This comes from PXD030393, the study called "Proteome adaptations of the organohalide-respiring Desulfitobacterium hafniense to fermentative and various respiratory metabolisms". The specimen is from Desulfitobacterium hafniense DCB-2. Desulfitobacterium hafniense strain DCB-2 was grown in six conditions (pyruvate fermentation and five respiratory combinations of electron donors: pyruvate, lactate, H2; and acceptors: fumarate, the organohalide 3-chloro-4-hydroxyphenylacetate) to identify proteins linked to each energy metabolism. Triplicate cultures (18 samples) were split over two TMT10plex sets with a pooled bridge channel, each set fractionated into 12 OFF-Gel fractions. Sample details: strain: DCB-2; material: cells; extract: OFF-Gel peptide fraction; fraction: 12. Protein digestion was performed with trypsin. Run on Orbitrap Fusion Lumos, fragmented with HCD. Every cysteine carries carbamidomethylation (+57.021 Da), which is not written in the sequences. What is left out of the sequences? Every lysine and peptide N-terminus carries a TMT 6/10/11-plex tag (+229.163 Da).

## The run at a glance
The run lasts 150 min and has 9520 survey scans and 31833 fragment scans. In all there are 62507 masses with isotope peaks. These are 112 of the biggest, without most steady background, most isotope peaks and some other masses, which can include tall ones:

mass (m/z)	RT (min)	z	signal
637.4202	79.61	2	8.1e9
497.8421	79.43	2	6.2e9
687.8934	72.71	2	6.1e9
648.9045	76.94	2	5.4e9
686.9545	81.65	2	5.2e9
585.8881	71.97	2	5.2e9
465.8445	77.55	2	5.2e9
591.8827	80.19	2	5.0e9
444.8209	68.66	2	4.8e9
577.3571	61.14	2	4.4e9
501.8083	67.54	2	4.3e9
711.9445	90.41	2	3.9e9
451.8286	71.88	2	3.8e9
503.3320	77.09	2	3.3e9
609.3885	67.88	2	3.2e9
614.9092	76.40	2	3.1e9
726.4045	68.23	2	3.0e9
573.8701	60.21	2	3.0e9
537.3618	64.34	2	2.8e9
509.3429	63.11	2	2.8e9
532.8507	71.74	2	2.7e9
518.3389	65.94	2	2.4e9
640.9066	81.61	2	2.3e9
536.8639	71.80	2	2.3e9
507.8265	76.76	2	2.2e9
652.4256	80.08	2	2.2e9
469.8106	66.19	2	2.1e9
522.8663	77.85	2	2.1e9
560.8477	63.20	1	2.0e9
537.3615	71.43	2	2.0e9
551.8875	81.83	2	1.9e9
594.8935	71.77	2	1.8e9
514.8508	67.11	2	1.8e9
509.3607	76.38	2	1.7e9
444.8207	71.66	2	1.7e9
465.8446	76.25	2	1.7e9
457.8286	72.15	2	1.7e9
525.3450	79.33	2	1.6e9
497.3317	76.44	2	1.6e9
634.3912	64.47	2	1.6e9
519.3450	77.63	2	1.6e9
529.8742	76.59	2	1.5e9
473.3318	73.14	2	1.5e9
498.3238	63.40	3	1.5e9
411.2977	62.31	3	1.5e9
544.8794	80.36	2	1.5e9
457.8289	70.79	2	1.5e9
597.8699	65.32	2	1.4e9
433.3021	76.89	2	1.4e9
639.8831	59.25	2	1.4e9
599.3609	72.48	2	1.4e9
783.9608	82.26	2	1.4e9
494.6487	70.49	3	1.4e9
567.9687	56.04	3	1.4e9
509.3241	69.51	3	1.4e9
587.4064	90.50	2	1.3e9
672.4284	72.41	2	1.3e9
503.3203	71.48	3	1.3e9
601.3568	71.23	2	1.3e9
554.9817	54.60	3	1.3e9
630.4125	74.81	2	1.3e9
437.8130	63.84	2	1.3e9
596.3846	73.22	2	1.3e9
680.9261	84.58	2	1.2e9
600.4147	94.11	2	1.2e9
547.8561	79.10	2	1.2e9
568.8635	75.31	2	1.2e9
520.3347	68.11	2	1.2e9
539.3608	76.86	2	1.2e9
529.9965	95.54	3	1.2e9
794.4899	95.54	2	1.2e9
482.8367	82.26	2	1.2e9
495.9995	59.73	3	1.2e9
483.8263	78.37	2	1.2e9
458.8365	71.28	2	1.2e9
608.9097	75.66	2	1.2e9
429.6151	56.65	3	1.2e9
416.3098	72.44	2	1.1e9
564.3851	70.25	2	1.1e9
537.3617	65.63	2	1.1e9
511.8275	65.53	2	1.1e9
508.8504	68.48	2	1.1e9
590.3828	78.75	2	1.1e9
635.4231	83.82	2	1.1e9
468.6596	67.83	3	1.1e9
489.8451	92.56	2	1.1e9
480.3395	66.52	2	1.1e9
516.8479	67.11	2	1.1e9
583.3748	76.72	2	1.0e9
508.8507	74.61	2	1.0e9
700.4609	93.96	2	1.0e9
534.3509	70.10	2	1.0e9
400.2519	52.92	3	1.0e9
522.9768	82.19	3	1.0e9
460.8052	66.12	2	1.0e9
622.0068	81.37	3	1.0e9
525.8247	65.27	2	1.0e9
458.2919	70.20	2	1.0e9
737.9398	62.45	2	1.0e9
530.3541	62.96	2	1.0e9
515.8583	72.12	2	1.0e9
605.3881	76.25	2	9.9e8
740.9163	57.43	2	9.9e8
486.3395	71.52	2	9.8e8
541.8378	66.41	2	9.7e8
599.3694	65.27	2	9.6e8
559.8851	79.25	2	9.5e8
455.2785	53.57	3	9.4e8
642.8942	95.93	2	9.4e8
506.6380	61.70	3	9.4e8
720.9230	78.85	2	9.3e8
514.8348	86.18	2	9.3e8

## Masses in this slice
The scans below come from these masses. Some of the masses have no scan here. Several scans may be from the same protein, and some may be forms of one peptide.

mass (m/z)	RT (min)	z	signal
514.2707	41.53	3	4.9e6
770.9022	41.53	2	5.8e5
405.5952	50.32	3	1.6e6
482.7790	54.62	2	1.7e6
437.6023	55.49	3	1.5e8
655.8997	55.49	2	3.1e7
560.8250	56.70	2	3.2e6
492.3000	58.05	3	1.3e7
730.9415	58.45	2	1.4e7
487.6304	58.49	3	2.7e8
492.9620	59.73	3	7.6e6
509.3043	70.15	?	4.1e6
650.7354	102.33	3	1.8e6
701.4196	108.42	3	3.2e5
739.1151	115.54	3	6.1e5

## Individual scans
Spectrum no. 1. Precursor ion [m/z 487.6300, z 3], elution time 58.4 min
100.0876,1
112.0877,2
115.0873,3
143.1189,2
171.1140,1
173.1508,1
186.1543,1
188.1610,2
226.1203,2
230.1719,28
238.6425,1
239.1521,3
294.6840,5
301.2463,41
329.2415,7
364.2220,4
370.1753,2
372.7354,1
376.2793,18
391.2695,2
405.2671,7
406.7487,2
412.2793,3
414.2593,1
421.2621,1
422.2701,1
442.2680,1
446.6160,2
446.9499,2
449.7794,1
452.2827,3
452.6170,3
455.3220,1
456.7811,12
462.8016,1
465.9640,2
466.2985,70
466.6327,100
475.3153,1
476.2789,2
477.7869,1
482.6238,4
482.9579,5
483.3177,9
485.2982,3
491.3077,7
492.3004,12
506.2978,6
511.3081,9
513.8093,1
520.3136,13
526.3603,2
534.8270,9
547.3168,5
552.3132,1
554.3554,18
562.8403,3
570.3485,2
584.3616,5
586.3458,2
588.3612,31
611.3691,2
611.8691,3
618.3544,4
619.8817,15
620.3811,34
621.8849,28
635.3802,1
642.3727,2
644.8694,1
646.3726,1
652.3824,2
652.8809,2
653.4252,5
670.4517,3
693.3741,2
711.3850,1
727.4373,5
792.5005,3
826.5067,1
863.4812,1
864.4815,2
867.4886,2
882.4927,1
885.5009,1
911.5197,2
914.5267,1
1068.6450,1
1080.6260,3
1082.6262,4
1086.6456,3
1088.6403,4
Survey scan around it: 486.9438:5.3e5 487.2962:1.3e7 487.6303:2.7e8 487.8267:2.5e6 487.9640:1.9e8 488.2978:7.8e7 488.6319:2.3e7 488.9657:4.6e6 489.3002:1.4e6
Sequences that fit:
* VM(ox)AAVRPDK 99%
Annotation: imm R-17 = 112.09, cleaved tag = 230.17, y(3)^2 = 294.68, a(1) = 301.25, b(1) = 329.24, y(4)-17^2 = 364.22, y(4)^2 = 372.74, y(1) = 376.28, b(2)-64 = 412.28, y(5)^2 = 422.27, parent-64^3 = 466.30, parent-64^3 isotope = 466.63, b(2) = 476.28, b(3)-64 = 483.32, y(2) = 491.31, b(3) = 547.32, b(4)-64 = 554.36, y(3)-18 = 570.35, y(3) = 588.36, b(4) = 618.35, b(5)-64 = 653.43, y(4)-17 = 727.44, y(5)-17 = 826.51, y(8)-64 = 1068.65

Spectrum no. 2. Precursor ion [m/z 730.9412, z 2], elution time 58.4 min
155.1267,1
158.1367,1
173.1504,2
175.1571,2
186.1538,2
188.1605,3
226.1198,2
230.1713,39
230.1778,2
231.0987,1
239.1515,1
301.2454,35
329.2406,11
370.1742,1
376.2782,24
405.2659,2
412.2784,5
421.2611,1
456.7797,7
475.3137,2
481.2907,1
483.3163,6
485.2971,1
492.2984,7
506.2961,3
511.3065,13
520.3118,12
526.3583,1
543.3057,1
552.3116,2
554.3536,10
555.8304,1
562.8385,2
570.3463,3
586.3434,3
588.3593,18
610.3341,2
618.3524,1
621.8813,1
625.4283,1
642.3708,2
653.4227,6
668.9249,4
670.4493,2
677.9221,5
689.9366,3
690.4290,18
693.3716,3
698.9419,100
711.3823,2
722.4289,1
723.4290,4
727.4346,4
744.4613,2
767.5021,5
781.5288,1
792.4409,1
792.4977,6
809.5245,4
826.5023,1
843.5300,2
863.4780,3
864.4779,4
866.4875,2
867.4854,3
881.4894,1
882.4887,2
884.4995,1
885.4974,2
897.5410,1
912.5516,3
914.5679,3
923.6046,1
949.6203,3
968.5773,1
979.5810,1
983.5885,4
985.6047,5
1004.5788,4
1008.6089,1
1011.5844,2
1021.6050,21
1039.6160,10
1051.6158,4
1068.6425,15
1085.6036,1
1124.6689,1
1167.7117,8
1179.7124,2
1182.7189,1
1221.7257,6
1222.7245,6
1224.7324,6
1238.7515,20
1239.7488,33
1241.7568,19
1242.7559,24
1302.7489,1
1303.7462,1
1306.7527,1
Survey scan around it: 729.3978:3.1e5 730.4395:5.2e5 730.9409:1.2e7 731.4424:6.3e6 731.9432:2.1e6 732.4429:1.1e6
Same neutral mass as scan 1, at another charge and at about the same time. Recurring here: that scan's b(1), b(4), y(1) and y(3).
Sequences that fit:
* VM(ox)AAVRPDK 99%
Annotation: cleaved tag = 230.17, a(1) = 301.25, b(1) = 329.24, y(1) = 376.28, b(2)-64 = 412.28, b(3)-64 = 483.32, b(8)^2 = 543.31, b(4)-64 = 554.35, y(3)-18 = 570.35, y(3) = 588.36, b(4) = 618.35, b(5)-64 = 653.42, parent-64^2 = 698.94, parent-17^2 = 722.43, y(4)-17 = 727.43, y(4) = 744.46, b(6)-64 = 809.52, y(5)-17 = 826.50, y(5) = 843.53, y(6)-17 = 897.54, y(6) = 914.57, y(7)-17 = 968.58, y(7) = 985.60, b(8)-64 = 1021.61, y(8)-64 = 1068.64, b(8) = 1085.60

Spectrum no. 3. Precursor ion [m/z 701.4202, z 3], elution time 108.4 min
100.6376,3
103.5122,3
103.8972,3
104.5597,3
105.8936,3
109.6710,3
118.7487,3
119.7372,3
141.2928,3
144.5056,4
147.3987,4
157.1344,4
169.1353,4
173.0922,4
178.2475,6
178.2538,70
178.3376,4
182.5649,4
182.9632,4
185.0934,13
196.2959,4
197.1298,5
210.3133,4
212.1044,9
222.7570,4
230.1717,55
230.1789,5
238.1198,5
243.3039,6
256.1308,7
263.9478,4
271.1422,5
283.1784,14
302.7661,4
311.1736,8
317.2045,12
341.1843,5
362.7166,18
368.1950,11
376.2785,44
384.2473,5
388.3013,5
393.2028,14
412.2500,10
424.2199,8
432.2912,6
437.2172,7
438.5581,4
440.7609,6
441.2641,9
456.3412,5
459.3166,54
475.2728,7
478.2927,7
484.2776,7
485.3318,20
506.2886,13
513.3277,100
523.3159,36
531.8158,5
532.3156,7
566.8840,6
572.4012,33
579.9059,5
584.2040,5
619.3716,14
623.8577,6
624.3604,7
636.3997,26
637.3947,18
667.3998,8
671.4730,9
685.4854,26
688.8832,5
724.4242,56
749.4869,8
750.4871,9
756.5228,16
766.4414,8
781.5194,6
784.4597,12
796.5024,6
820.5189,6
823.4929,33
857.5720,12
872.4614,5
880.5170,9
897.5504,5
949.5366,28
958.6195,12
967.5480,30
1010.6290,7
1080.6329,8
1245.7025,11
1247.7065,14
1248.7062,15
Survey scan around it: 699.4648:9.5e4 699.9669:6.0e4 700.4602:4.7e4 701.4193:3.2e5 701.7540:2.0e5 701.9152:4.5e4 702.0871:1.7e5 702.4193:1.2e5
Sequences that fit:
* SPVPGGVGSLTTALIM(ox)K 99%
Annotation: PGG internal = 212.10, cleaved tag = 230.17, GGVG internal = 271.14, VPGG internal = 311.17, b(1) = 317.20, PGGVG internal = 368.20, y(1) = 376.28, y(2)-64 = 459.32, a(3) = 485.33, y(2)-17 = 506.29, b(3) = 513.33, y(2) = 523.32, y(3)-64 = 572.40, y(3)-17 = 619.37, y(3) = 636.40, b(5) = 667.40, y(4)-64 = 685.49, b(6) = 724.42, y(4) = 749.49, y(5)-64 = 756.52, y(5) = 820.52, b(7) = 823.49, y(6)-64 = 857.57, b(8) = 880.52, b(9)-18 = 949.54, y(7)-64 = 958.62, b(9) = 967.55, b(10) = 1080.63

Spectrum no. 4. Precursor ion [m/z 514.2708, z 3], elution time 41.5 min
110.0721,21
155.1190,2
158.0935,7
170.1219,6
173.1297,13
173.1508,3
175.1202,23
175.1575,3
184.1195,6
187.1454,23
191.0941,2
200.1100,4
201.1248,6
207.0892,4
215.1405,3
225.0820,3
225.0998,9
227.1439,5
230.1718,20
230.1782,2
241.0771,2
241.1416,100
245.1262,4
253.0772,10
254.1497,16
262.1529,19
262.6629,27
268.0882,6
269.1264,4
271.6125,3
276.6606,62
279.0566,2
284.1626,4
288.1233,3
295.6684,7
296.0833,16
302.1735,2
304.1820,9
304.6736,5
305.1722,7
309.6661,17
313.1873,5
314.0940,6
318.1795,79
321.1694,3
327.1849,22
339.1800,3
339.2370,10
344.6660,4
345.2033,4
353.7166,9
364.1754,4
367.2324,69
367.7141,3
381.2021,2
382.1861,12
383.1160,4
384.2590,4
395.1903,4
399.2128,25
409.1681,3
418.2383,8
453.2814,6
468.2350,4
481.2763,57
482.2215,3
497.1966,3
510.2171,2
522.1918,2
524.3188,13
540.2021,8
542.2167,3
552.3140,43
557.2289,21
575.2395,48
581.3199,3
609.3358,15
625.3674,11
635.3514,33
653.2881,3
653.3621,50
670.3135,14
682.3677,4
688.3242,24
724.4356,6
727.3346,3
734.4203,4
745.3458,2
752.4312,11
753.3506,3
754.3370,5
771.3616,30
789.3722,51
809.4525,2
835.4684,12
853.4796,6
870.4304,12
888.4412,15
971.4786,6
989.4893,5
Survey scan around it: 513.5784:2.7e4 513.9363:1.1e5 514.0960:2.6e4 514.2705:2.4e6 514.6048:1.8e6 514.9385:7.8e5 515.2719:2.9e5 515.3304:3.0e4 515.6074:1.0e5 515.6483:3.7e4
Sequences that fit: unassigned

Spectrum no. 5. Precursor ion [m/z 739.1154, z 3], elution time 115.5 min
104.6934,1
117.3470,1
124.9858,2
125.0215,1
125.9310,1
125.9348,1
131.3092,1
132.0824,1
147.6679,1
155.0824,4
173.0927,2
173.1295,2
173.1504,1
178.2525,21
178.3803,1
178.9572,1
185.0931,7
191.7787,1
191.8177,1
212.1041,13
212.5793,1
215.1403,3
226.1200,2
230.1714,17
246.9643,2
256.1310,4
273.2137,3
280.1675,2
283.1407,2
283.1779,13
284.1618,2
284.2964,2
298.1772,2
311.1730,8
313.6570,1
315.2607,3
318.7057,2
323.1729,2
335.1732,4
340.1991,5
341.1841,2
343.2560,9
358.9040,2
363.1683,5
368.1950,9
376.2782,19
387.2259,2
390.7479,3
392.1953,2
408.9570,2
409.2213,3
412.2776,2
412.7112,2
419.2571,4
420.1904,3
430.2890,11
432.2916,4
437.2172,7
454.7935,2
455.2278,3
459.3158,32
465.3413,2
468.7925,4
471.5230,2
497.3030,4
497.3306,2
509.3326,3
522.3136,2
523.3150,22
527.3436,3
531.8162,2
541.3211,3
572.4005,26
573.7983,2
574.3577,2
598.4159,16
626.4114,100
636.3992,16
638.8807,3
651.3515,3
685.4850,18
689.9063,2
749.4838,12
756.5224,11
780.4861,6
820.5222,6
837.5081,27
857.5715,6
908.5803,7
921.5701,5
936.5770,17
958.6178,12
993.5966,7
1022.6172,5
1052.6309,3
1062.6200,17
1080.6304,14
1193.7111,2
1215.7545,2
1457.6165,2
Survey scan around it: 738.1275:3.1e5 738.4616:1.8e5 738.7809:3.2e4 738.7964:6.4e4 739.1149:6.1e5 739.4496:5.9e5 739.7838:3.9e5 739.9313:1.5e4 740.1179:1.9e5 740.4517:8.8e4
Relative to scan 3, the neutral mass is about 113.09 Da heavier. The peaks in common include scan 3's y(1), y(2), y(3), y(4) and y(5). Moved by the same mass: scan 3's b(1) to 430.29 (b(2) here), b(3) to 626.41 (b(4) here), b(5) to 780.49 (b(6) here), b(6) to 837.51 (b(7) here), b(7) to 936.58 (b(8) here).
Sequences that fit:
* ISPVPGGVGSLTTALIM(ox)K 99%
Annotation: PG internal = 155.08, TA internal = 173.09, SP internal = 185.09, PGG internal = 212.10, LT internal = 215.14, cleaved tag = 230.17, SPV internal = 284.16, VPGG internal = 311.17, a(1) = 315.26, y(3)^2 = 318.71, b(1) = 343.26, PGGVG internal = 368.20, y(1) = 376.28, LTTA internal = 387.23, b(2)-18 = 412.28, b(2) = 430.29, PGGVGS internal = 455.23, y(2)-64 = 459.32, b(3)-18 = 509.33, y(2) = 523.32, b(3) = 527.34, y(3)-64 = 572.40, a(4) = 598.42, b(4) = 626.41, y(3) = 636.40, y(4)-64 = 685.49, y(4) = 749.48, y(5)-64 = 756.52, b(6) = 780.49, y(5) = 820.52, b(7) = 837.51, y(6)-64 = 857.57, a(8) = 908.58, y(6) = 921.57, b(8) = 936.58, y(7)-64 = 958.62, b(9) = 993.60, y(7) = 1022.62, a(10) = 1052.63, b(10)-18 = 1062.62, b(10) = 1080.63, b(11) = 1193.71, y(10)-64 = 1215.75

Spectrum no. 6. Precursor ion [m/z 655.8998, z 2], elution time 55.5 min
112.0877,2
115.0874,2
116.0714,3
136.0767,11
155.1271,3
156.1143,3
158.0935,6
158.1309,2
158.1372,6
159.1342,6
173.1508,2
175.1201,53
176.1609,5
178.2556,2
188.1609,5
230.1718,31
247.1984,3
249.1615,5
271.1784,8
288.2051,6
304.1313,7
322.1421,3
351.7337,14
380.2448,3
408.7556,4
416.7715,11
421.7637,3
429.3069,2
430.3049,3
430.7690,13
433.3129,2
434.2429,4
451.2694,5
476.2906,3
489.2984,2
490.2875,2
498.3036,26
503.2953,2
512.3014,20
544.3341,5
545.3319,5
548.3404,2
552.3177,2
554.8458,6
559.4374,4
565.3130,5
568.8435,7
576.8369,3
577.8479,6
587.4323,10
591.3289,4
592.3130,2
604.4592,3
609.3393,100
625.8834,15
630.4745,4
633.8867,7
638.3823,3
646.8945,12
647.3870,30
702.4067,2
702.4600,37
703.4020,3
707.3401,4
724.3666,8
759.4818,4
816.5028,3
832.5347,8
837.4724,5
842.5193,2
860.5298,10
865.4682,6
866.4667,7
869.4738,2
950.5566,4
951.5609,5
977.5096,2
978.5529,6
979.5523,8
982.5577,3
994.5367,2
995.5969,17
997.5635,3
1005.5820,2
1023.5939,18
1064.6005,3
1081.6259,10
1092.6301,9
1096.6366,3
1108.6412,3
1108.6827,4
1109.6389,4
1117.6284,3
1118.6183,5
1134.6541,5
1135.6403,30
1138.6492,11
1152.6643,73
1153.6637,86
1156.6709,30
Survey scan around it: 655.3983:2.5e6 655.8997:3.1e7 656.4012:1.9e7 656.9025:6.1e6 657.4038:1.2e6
Sequences that fit:
* KDGTYIR 99%
Annotation: imm R-17 = 112.09, imm Y = 136.08, y(1)-17 = 158.09, y(1) = 175.12, cleaved tag = 230.17, y(2)-17 = 271.18, y(2) = 288.21, GTY-18 internal = 304.13, GTY internal = 322.14, b(4)-18^2 = 421.76, b(4)^2 = 430.77, y(3)-17 = 434.24, y(3) = 451.27, b(5)-18^2 = 503.30, b(5)^2 = 512.30, y(4) = 552.32, a(1) = 559.44, b(6)^2 = 568.84, b(1) = 587.43, y(5)-18 = 591.33, y(5)-17 = 592.31, y(5) = 609.34, parent-18^2 = 646.89, parent-17^2 = 647.39, b(2) = 702.46, y(6)-17 = 707.34, y(6) = 724.37, b(3) = 759.48, a(4) = 832.53, b(4)-18 = 842.52, b(4) = 860.53, a(5) = 995.60, b(5)-18 = 1005.58, b(5) = 1023.59

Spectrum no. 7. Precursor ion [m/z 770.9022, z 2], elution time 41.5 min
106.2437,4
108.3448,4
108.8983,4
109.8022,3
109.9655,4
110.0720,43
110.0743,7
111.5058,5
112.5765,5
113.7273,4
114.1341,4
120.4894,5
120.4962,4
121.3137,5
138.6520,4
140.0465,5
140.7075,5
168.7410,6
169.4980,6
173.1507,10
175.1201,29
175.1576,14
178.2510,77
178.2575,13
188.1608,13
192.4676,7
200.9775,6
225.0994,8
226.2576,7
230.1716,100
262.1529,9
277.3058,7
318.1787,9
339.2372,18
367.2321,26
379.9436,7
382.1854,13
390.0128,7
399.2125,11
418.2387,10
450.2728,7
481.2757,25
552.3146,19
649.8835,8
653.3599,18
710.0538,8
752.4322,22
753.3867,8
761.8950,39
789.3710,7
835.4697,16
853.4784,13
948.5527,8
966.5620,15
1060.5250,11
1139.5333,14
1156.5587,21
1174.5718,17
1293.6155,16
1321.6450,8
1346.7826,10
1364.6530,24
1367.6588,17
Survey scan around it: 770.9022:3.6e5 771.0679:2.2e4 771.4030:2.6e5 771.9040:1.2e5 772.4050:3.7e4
Sequences that fit:
* HNATVTICH(ox)SR 75%
Annotation: imm H = 110.07, y(1) = 175.12, cleaved tag = 230.17, y(2) = 262.15, a(1) = 339.24, b(1) = 367.23, b(6)-18^2 = 418.24, b(2) = 481.28, b(3) = 552.31, b(4) = 653.36, b(5) = 752.43, parent-18^2 = 761.90, y(6) = 789.37, b(6)-18 = 835.47, b(6) = 853.48, b(7)-18 = 948.55, b(7) = 966.56, y(9) = 1060.53, y(10)-18 = 1156.56, y(10) = 1174.57

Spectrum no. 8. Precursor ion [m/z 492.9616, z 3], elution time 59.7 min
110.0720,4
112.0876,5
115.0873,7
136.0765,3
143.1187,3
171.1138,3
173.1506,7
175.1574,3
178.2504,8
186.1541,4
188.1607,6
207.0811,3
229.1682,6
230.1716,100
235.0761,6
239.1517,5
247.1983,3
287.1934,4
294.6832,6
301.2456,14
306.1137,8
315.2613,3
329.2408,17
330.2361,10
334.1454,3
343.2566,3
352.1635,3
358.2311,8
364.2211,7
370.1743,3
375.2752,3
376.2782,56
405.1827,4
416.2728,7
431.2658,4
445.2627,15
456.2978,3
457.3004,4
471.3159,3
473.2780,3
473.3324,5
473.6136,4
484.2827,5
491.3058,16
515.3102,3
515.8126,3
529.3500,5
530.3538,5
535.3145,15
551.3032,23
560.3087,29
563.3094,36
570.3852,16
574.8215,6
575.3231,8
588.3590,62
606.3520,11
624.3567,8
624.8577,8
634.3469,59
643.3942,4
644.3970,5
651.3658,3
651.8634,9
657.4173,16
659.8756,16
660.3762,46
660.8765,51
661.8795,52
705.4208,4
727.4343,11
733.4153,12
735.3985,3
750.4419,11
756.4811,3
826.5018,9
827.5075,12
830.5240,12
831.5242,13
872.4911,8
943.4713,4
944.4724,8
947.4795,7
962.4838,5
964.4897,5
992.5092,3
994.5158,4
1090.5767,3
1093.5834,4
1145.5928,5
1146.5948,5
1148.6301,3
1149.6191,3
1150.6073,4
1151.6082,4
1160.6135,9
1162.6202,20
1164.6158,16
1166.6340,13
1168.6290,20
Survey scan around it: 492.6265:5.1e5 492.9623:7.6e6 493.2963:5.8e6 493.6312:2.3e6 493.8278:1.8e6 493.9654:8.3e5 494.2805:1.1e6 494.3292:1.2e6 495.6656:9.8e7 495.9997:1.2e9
Relative to scan 1, this peptide measures about 15.99 Da heavier. The peaks in common include scan 1's b(1), y(1), y(2), y(3) and y(3)^2. Shifted by that mass: scan 1's b(3) to 563.31, b(4) to 634.35.
Sequences that fit:
* VM(diox)AAVRPDK 90%
Annotation: imm R-17 = 112.09, cleaved tag = 230.17, y(3)^2 = 294.68, a(1) = 301.25, M(diox)AA internal = 306.11, b(1) = 329.24, y(4)-17^2 = 364.22, y(1) = 376.28, M(diox)AAV internal = 405.18, b(6)^2 = 445.26, y(2) = 491.31, a(3) = 535.31, b(8)^2 = 551.30, b(3) = 563.31, y(8)^2 = 574.82, y(8)^2 isotope = 575.32, y(3) = 588.36, a(4) = 606.35, b(4) = 634.35, a(5) = 705.42, y(4)-17 = 727.43, b(5) = 733.42, y(5)-17 = 826.50, b(6)-17 = 872.49, y(8) = 1148.63

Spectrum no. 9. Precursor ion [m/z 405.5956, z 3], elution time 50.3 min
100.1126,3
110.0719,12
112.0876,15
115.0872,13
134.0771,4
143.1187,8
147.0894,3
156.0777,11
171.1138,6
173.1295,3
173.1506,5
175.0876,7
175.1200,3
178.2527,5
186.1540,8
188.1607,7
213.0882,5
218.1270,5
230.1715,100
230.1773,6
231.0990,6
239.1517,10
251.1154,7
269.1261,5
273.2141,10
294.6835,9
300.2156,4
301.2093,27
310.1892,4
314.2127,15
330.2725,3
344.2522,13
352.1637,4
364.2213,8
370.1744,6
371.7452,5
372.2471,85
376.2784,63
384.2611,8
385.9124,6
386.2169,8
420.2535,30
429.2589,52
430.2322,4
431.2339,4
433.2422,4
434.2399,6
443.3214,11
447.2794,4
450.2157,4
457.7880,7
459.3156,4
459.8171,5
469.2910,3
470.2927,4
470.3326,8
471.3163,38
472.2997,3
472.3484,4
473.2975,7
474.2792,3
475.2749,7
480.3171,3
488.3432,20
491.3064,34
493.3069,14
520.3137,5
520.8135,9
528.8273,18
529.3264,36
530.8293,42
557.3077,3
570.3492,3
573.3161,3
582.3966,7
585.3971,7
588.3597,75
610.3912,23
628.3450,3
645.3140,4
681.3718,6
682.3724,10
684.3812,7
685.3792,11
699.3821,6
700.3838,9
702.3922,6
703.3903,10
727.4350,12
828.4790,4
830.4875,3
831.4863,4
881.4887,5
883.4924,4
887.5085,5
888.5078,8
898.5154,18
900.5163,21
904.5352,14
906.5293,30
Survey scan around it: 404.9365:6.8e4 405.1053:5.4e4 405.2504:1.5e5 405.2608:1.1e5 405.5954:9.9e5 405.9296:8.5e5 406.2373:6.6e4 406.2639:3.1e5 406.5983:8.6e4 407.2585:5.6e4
Against scan 2, this peptide measures about 246.10 Da lighter. Recurring here: that scan's y(1) and y(3). Moved by the same mass, divided by the ion's charge: that scan's b(4) to 372.25 (b(2) here), b(8)^2 to 420.25 (b(6)^2 here).
Sequences that fit:
* AAVRPDK 99%
Annotation: imm R-17 = 112.09, cleaved tag = 230.17, a(1) = 273.21, y(3)^2 = 294.68, b(1) = 301.21, b(4)^2 = 314.21, a(2) = 344.25, y(4)-17^2 = 364.22, b(2) = 372.25, y(1) = 376.28, b(6)^2 = 420.25, a(3) = 443.32, y(6)^2 = 457.79, b(3) = 471.32, y(2)-18 = 473.30, y(2)-17 = 474.28, y(2) = 491.31, y(3)-18 = 570.35, y(3) = 588.36, b(4)-17 = 610.39, y(4)-17 = 727.44

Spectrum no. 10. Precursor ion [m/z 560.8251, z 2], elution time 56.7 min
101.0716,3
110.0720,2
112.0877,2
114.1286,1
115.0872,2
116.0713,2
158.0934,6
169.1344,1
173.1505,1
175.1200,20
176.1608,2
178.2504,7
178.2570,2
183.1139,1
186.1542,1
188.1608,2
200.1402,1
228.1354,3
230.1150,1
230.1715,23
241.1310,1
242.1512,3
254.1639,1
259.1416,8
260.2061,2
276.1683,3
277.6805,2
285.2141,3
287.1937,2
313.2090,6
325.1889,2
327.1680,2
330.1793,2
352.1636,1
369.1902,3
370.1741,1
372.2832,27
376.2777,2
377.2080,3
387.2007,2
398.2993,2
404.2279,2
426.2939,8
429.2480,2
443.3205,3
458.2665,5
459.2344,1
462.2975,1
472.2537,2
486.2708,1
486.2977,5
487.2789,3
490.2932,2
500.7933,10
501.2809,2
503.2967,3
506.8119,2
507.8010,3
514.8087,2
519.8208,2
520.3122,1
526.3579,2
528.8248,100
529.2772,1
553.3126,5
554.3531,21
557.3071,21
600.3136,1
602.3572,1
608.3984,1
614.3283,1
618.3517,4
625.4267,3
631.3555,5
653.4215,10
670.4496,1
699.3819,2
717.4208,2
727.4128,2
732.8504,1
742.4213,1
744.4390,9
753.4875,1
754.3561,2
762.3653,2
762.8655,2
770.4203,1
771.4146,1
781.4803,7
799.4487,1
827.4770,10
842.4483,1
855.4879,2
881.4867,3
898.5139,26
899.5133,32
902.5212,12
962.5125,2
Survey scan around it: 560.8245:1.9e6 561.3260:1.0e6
Sequences that fit:
* M(ox)IQVQTR 99%
Annotation: imm Q = 101.07, imm R-17 = 112.09, y(1)-17 = 158.09, y(1) = 175.12, cleaved tag = 230.17, y(2)-17 = 259.14, y(2) = 276.17, b(1) = 377.21, y(3)-17 = 387.20, y(3) = 404.23, b(2)-64 = 426.29, a(2) = 462.30, y(4)-17 = 486.27, b(2) = 490.29, y(4) = 503.30, parent-64^2 = 528.82, b(3)-64 = 554.35, y(5)-17 = 614.33, b(3) = 618.35, y(5) = 631.36, b(4)-64 = 653.42, b(4) = 717.42, y(6)-17 = 727.41, y(6) = 744.44, b(5)-64 = 781.48, b(5)-18 = 827.48

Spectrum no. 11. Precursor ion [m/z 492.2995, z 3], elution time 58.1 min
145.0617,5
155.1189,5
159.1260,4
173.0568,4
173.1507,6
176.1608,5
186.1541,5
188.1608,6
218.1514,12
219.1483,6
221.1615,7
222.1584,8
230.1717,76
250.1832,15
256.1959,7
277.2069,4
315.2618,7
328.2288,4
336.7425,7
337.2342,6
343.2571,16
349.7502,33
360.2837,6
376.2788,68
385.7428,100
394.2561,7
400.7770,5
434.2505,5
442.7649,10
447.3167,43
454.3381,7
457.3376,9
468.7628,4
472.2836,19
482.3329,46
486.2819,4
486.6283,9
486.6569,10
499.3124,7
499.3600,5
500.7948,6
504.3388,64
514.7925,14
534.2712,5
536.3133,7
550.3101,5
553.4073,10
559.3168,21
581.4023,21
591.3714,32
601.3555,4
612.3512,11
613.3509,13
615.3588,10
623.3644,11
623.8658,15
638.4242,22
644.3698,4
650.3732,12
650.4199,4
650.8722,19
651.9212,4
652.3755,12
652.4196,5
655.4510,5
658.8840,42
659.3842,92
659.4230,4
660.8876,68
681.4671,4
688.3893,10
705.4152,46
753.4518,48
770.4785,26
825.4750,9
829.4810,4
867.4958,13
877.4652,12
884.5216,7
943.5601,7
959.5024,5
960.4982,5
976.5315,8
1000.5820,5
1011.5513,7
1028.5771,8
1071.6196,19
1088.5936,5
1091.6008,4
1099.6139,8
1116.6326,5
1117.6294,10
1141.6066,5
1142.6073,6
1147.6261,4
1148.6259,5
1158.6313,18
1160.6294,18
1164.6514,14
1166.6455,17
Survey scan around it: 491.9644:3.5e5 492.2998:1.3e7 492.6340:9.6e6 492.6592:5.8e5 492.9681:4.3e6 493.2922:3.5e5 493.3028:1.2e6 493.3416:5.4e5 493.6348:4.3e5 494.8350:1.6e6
Sequences that fit:
* LRVGDNSGAK 99%
Annotation: SG internal = 145.06, GD internal = 173.06, cleaved tag = 230.17, b(2)^2 = 250.18, a(1) = 315.26, b(4)^2 = 328.23, b(1) = 343.26, y(1) = 376.28, b(5)^2 = 385.74, b(6)-17^2 = 434.25, b(6)^2 = 442.76, y(2) = 447.32, b(2)-17 = 482.33, b(7)^2 = 486.28, parent-17^3 = 486.63, b(2) = 499.36, y(3) = 504.34, b(8)^2 = 514.79, b(9)^2 = 550.31, b(3)-17 = 581.40, y(4) = 591.37, b(4)-17 = 638.42, b(4) = 655.45, y(5)-17 = 688.39, y(5) = 705.42, b(5)-17 = 753.45, b(5) = 770.48, b(6)-17 = 867.50, y(7) = 877.47, b(6) = 884.52, y(8)-17 = 959.50, y(8)-17 isotope = 960.50, y(8) = 976.53, a(8) = 1000.58, b(8)-17 = 1011.55, b(8) = 1028.58, a(9) = 1071.62, b(9) = 1099.61

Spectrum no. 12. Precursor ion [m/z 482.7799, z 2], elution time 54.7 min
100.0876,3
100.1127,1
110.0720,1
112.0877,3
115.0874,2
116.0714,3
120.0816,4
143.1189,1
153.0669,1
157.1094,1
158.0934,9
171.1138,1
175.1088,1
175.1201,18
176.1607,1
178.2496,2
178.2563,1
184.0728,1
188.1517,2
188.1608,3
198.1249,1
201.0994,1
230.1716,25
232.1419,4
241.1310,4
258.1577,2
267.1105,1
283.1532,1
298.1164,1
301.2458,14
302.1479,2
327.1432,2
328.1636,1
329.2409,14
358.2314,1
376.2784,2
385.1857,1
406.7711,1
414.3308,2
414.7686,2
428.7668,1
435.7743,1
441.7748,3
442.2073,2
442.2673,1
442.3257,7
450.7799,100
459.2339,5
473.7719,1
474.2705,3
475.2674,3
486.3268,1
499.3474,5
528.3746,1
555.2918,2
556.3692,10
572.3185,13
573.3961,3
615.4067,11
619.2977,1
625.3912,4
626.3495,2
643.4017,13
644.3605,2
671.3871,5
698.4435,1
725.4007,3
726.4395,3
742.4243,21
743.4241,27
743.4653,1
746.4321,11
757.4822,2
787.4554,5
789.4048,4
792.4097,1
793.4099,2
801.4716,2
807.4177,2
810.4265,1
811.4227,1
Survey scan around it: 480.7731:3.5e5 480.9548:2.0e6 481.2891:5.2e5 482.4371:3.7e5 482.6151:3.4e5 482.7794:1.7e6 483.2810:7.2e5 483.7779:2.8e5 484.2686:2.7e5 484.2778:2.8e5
Sequences that fit:
* VLGGSM(ox)R 85%
Annotation: imm R-17 = 112.09, y(1)-18 = 157.11, y(1)-17 = 158.09, y(1) = 175.12, cleaved tag = 230.17, y(2)-64 = 258.16, a(1) = 301.25, b(1) = 329.24, a(2) = 414.33, b(2) = 442.33, parent-64^2 = 450.78, y(5)-64 = 459.23, parent-18^2 = 473.77, parent-17^2 = 474.27, b(3) = 499.35, a(4) = 528.37, b(4) = 556.37, y(6)-64 = 572.32, a(5) = 615.41, b(5)-18 = 625.39, b(5) = 643.40, b(6)-64 = 726.44

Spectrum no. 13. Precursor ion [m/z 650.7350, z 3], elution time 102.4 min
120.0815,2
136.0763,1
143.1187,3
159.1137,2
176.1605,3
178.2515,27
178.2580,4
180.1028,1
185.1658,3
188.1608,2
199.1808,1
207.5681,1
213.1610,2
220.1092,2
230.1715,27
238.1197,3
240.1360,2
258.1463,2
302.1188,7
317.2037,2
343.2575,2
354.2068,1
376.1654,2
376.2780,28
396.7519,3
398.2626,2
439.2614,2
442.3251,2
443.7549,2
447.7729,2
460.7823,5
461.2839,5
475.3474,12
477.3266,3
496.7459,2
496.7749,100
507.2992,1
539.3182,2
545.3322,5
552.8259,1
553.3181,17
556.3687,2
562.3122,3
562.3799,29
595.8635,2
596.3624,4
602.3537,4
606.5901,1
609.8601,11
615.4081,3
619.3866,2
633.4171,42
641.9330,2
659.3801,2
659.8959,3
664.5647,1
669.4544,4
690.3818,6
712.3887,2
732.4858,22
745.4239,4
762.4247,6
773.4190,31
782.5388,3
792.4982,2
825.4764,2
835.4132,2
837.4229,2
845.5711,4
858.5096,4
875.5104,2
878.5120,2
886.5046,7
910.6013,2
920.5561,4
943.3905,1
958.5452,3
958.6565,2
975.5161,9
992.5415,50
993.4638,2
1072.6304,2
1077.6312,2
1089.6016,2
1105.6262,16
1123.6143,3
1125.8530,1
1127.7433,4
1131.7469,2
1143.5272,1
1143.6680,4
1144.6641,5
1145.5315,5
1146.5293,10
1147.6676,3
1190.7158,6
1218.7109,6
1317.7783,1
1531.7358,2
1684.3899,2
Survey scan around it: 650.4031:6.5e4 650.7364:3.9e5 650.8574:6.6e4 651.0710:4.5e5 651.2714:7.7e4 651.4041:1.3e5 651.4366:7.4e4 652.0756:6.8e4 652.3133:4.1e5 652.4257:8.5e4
Sequences that fit:
* RYASIGDIIVASVK 99%
Annotation: imm Y = 136.08, IV-28 internal = 185.17, IV internal = 213.16, cleaved tag = 230.17, SIG-18 internal = 240.14, SIG internal = 258.15, b(4)^2 = 354.21, y(1) = 376.28, b(6)^2 = 439.26, y(2) = 475.35, b(7)^2 = 496.77, b(8)^2 = 553.32, y(3) = 562.38, b(9)^2 = 609.86, y(4)-18 = 615.41, y(4) = 633.42, b(4)-17 = 690.38, y(5) = 732.49, y(6) = 845.57, y(7) = 958.66, b(7)-17 = 975.52, b(7) = 992.54, a(8) = 1077.63, b(8) = 1105.63, a(9) = 1190.72, b(9) = 1218.71, b(10) = 1317.78

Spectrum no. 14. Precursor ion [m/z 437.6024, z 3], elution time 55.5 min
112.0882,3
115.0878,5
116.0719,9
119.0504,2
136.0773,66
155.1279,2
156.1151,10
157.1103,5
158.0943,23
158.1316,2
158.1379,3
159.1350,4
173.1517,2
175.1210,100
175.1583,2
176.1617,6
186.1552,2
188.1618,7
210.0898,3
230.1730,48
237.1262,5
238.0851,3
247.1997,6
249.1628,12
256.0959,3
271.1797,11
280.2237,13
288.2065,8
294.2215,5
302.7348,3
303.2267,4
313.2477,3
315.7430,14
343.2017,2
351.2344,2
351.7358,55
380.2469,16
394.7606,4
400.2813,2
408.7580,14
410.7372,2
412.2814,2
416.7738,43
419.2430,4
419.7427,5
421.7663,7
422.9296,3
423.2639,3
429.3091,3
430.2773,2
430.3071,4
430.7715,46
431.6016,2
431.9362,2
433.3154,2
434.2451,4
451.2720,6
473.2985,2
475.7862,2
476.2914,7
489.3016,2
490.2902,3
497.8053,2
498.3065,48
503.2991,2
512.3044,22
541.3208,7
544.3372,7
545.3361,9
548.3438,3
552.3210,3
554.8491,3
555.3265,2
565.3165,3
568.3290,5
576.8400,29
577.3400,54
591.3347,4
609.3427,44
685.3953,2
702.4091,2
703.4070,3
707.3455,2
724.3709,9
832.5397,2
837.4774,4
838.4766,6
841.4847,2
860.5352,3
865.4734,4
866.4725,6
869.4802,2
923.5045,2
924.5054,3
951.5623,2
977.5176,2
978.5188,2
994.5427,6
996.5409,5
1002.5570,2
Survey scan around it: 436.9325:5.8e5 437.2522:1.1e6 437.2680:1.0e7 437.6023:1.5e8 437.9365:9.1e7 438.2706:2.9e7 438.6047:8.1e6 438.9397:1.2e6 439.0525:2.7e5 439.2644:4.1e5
Same neutral mass as scan 6, at another charge and at about the same time. Shared peaks include scan 6's b(4)^2, b(5)^2, y(1), y(2), y(3), y(4), y(5) and y(6).
Sequences that fit:
* KDGTYIR 99%
Annotation: imm R-17 = 112.09, imm Y = 136.08, y(1)-18 = 157.11, y(1)-17 = 158.09, y(1) = 175.12, cleaved tag = 230.17, y(2)-17 = 271.18, y(2) = 288.21, b(1)^2 = 294.22, b(2)^2 = 351.74, b(3)^2 = 380.25, b(4)-18^2 = 421.77, b(4)^2 = 430.77, parent-18^3 = 431.60, parent-18^3 isotope = 431.94, y(3)-17 = 434.25, y(3) = 451.27, b(5)-18^2 = 503.30, b(5)^2 = 512.30, y(4) = 552.32, y(5)-18 = 591.33, y(5) = 609.34, y(6)-17 = 707.35, y(6) = 724.37, a(4) = 832.54, b(4) = 860.54

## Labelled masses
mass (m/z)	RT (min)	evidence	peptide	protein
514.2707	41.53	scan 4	unknown	-
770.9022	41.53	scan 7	HNATVTICH(ox)SR (uncertain)	folD2, if the peptide is right
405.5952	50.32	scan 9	AAVRPDK	folD2
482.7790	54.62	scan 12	VLGGSM(ox)R	rplN
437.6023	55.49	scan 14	KDGTYIR	rplN
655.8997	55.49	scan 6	KDGTYIR	rplN
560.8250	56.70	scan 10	M(ox)IQVQTR	rplN
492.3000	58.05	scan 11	LRVGDNSGAK	rplN
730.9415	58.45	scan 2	VM(ox)AAVRPDK	folD2
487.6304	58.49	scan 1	VM(ox)AAVRPDK	folD2
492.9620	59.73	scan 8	VM(diox)AAVRPDK	folD2
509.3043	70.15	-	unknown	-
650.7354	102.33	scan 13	RYASIGDIIVASVK	rplN
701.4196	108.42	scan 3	SPVPGGVGSLTTALIM(ox)K	folD2
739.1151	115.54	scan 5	ISPVPGGVGSLTTALIM(ox)K	folD2

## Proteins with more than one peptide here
- Scans 1, 2, 3, 5, 8 and 9: 4 peptides of Bifunctional protein FolD 2 (folD2, Q24UZ7). These scans cover residues 108-116 and 253-270 of its 284 residues. Scan 7 may belong here too.
- Scans 6, 10, 11, 12, 13 and 14: 5 peptides of Large ribosomal subunit protein uL14 (rplN, B8G1X6). These scans cover residues 1-17, 24-44 and 72-78 of its 122 residues.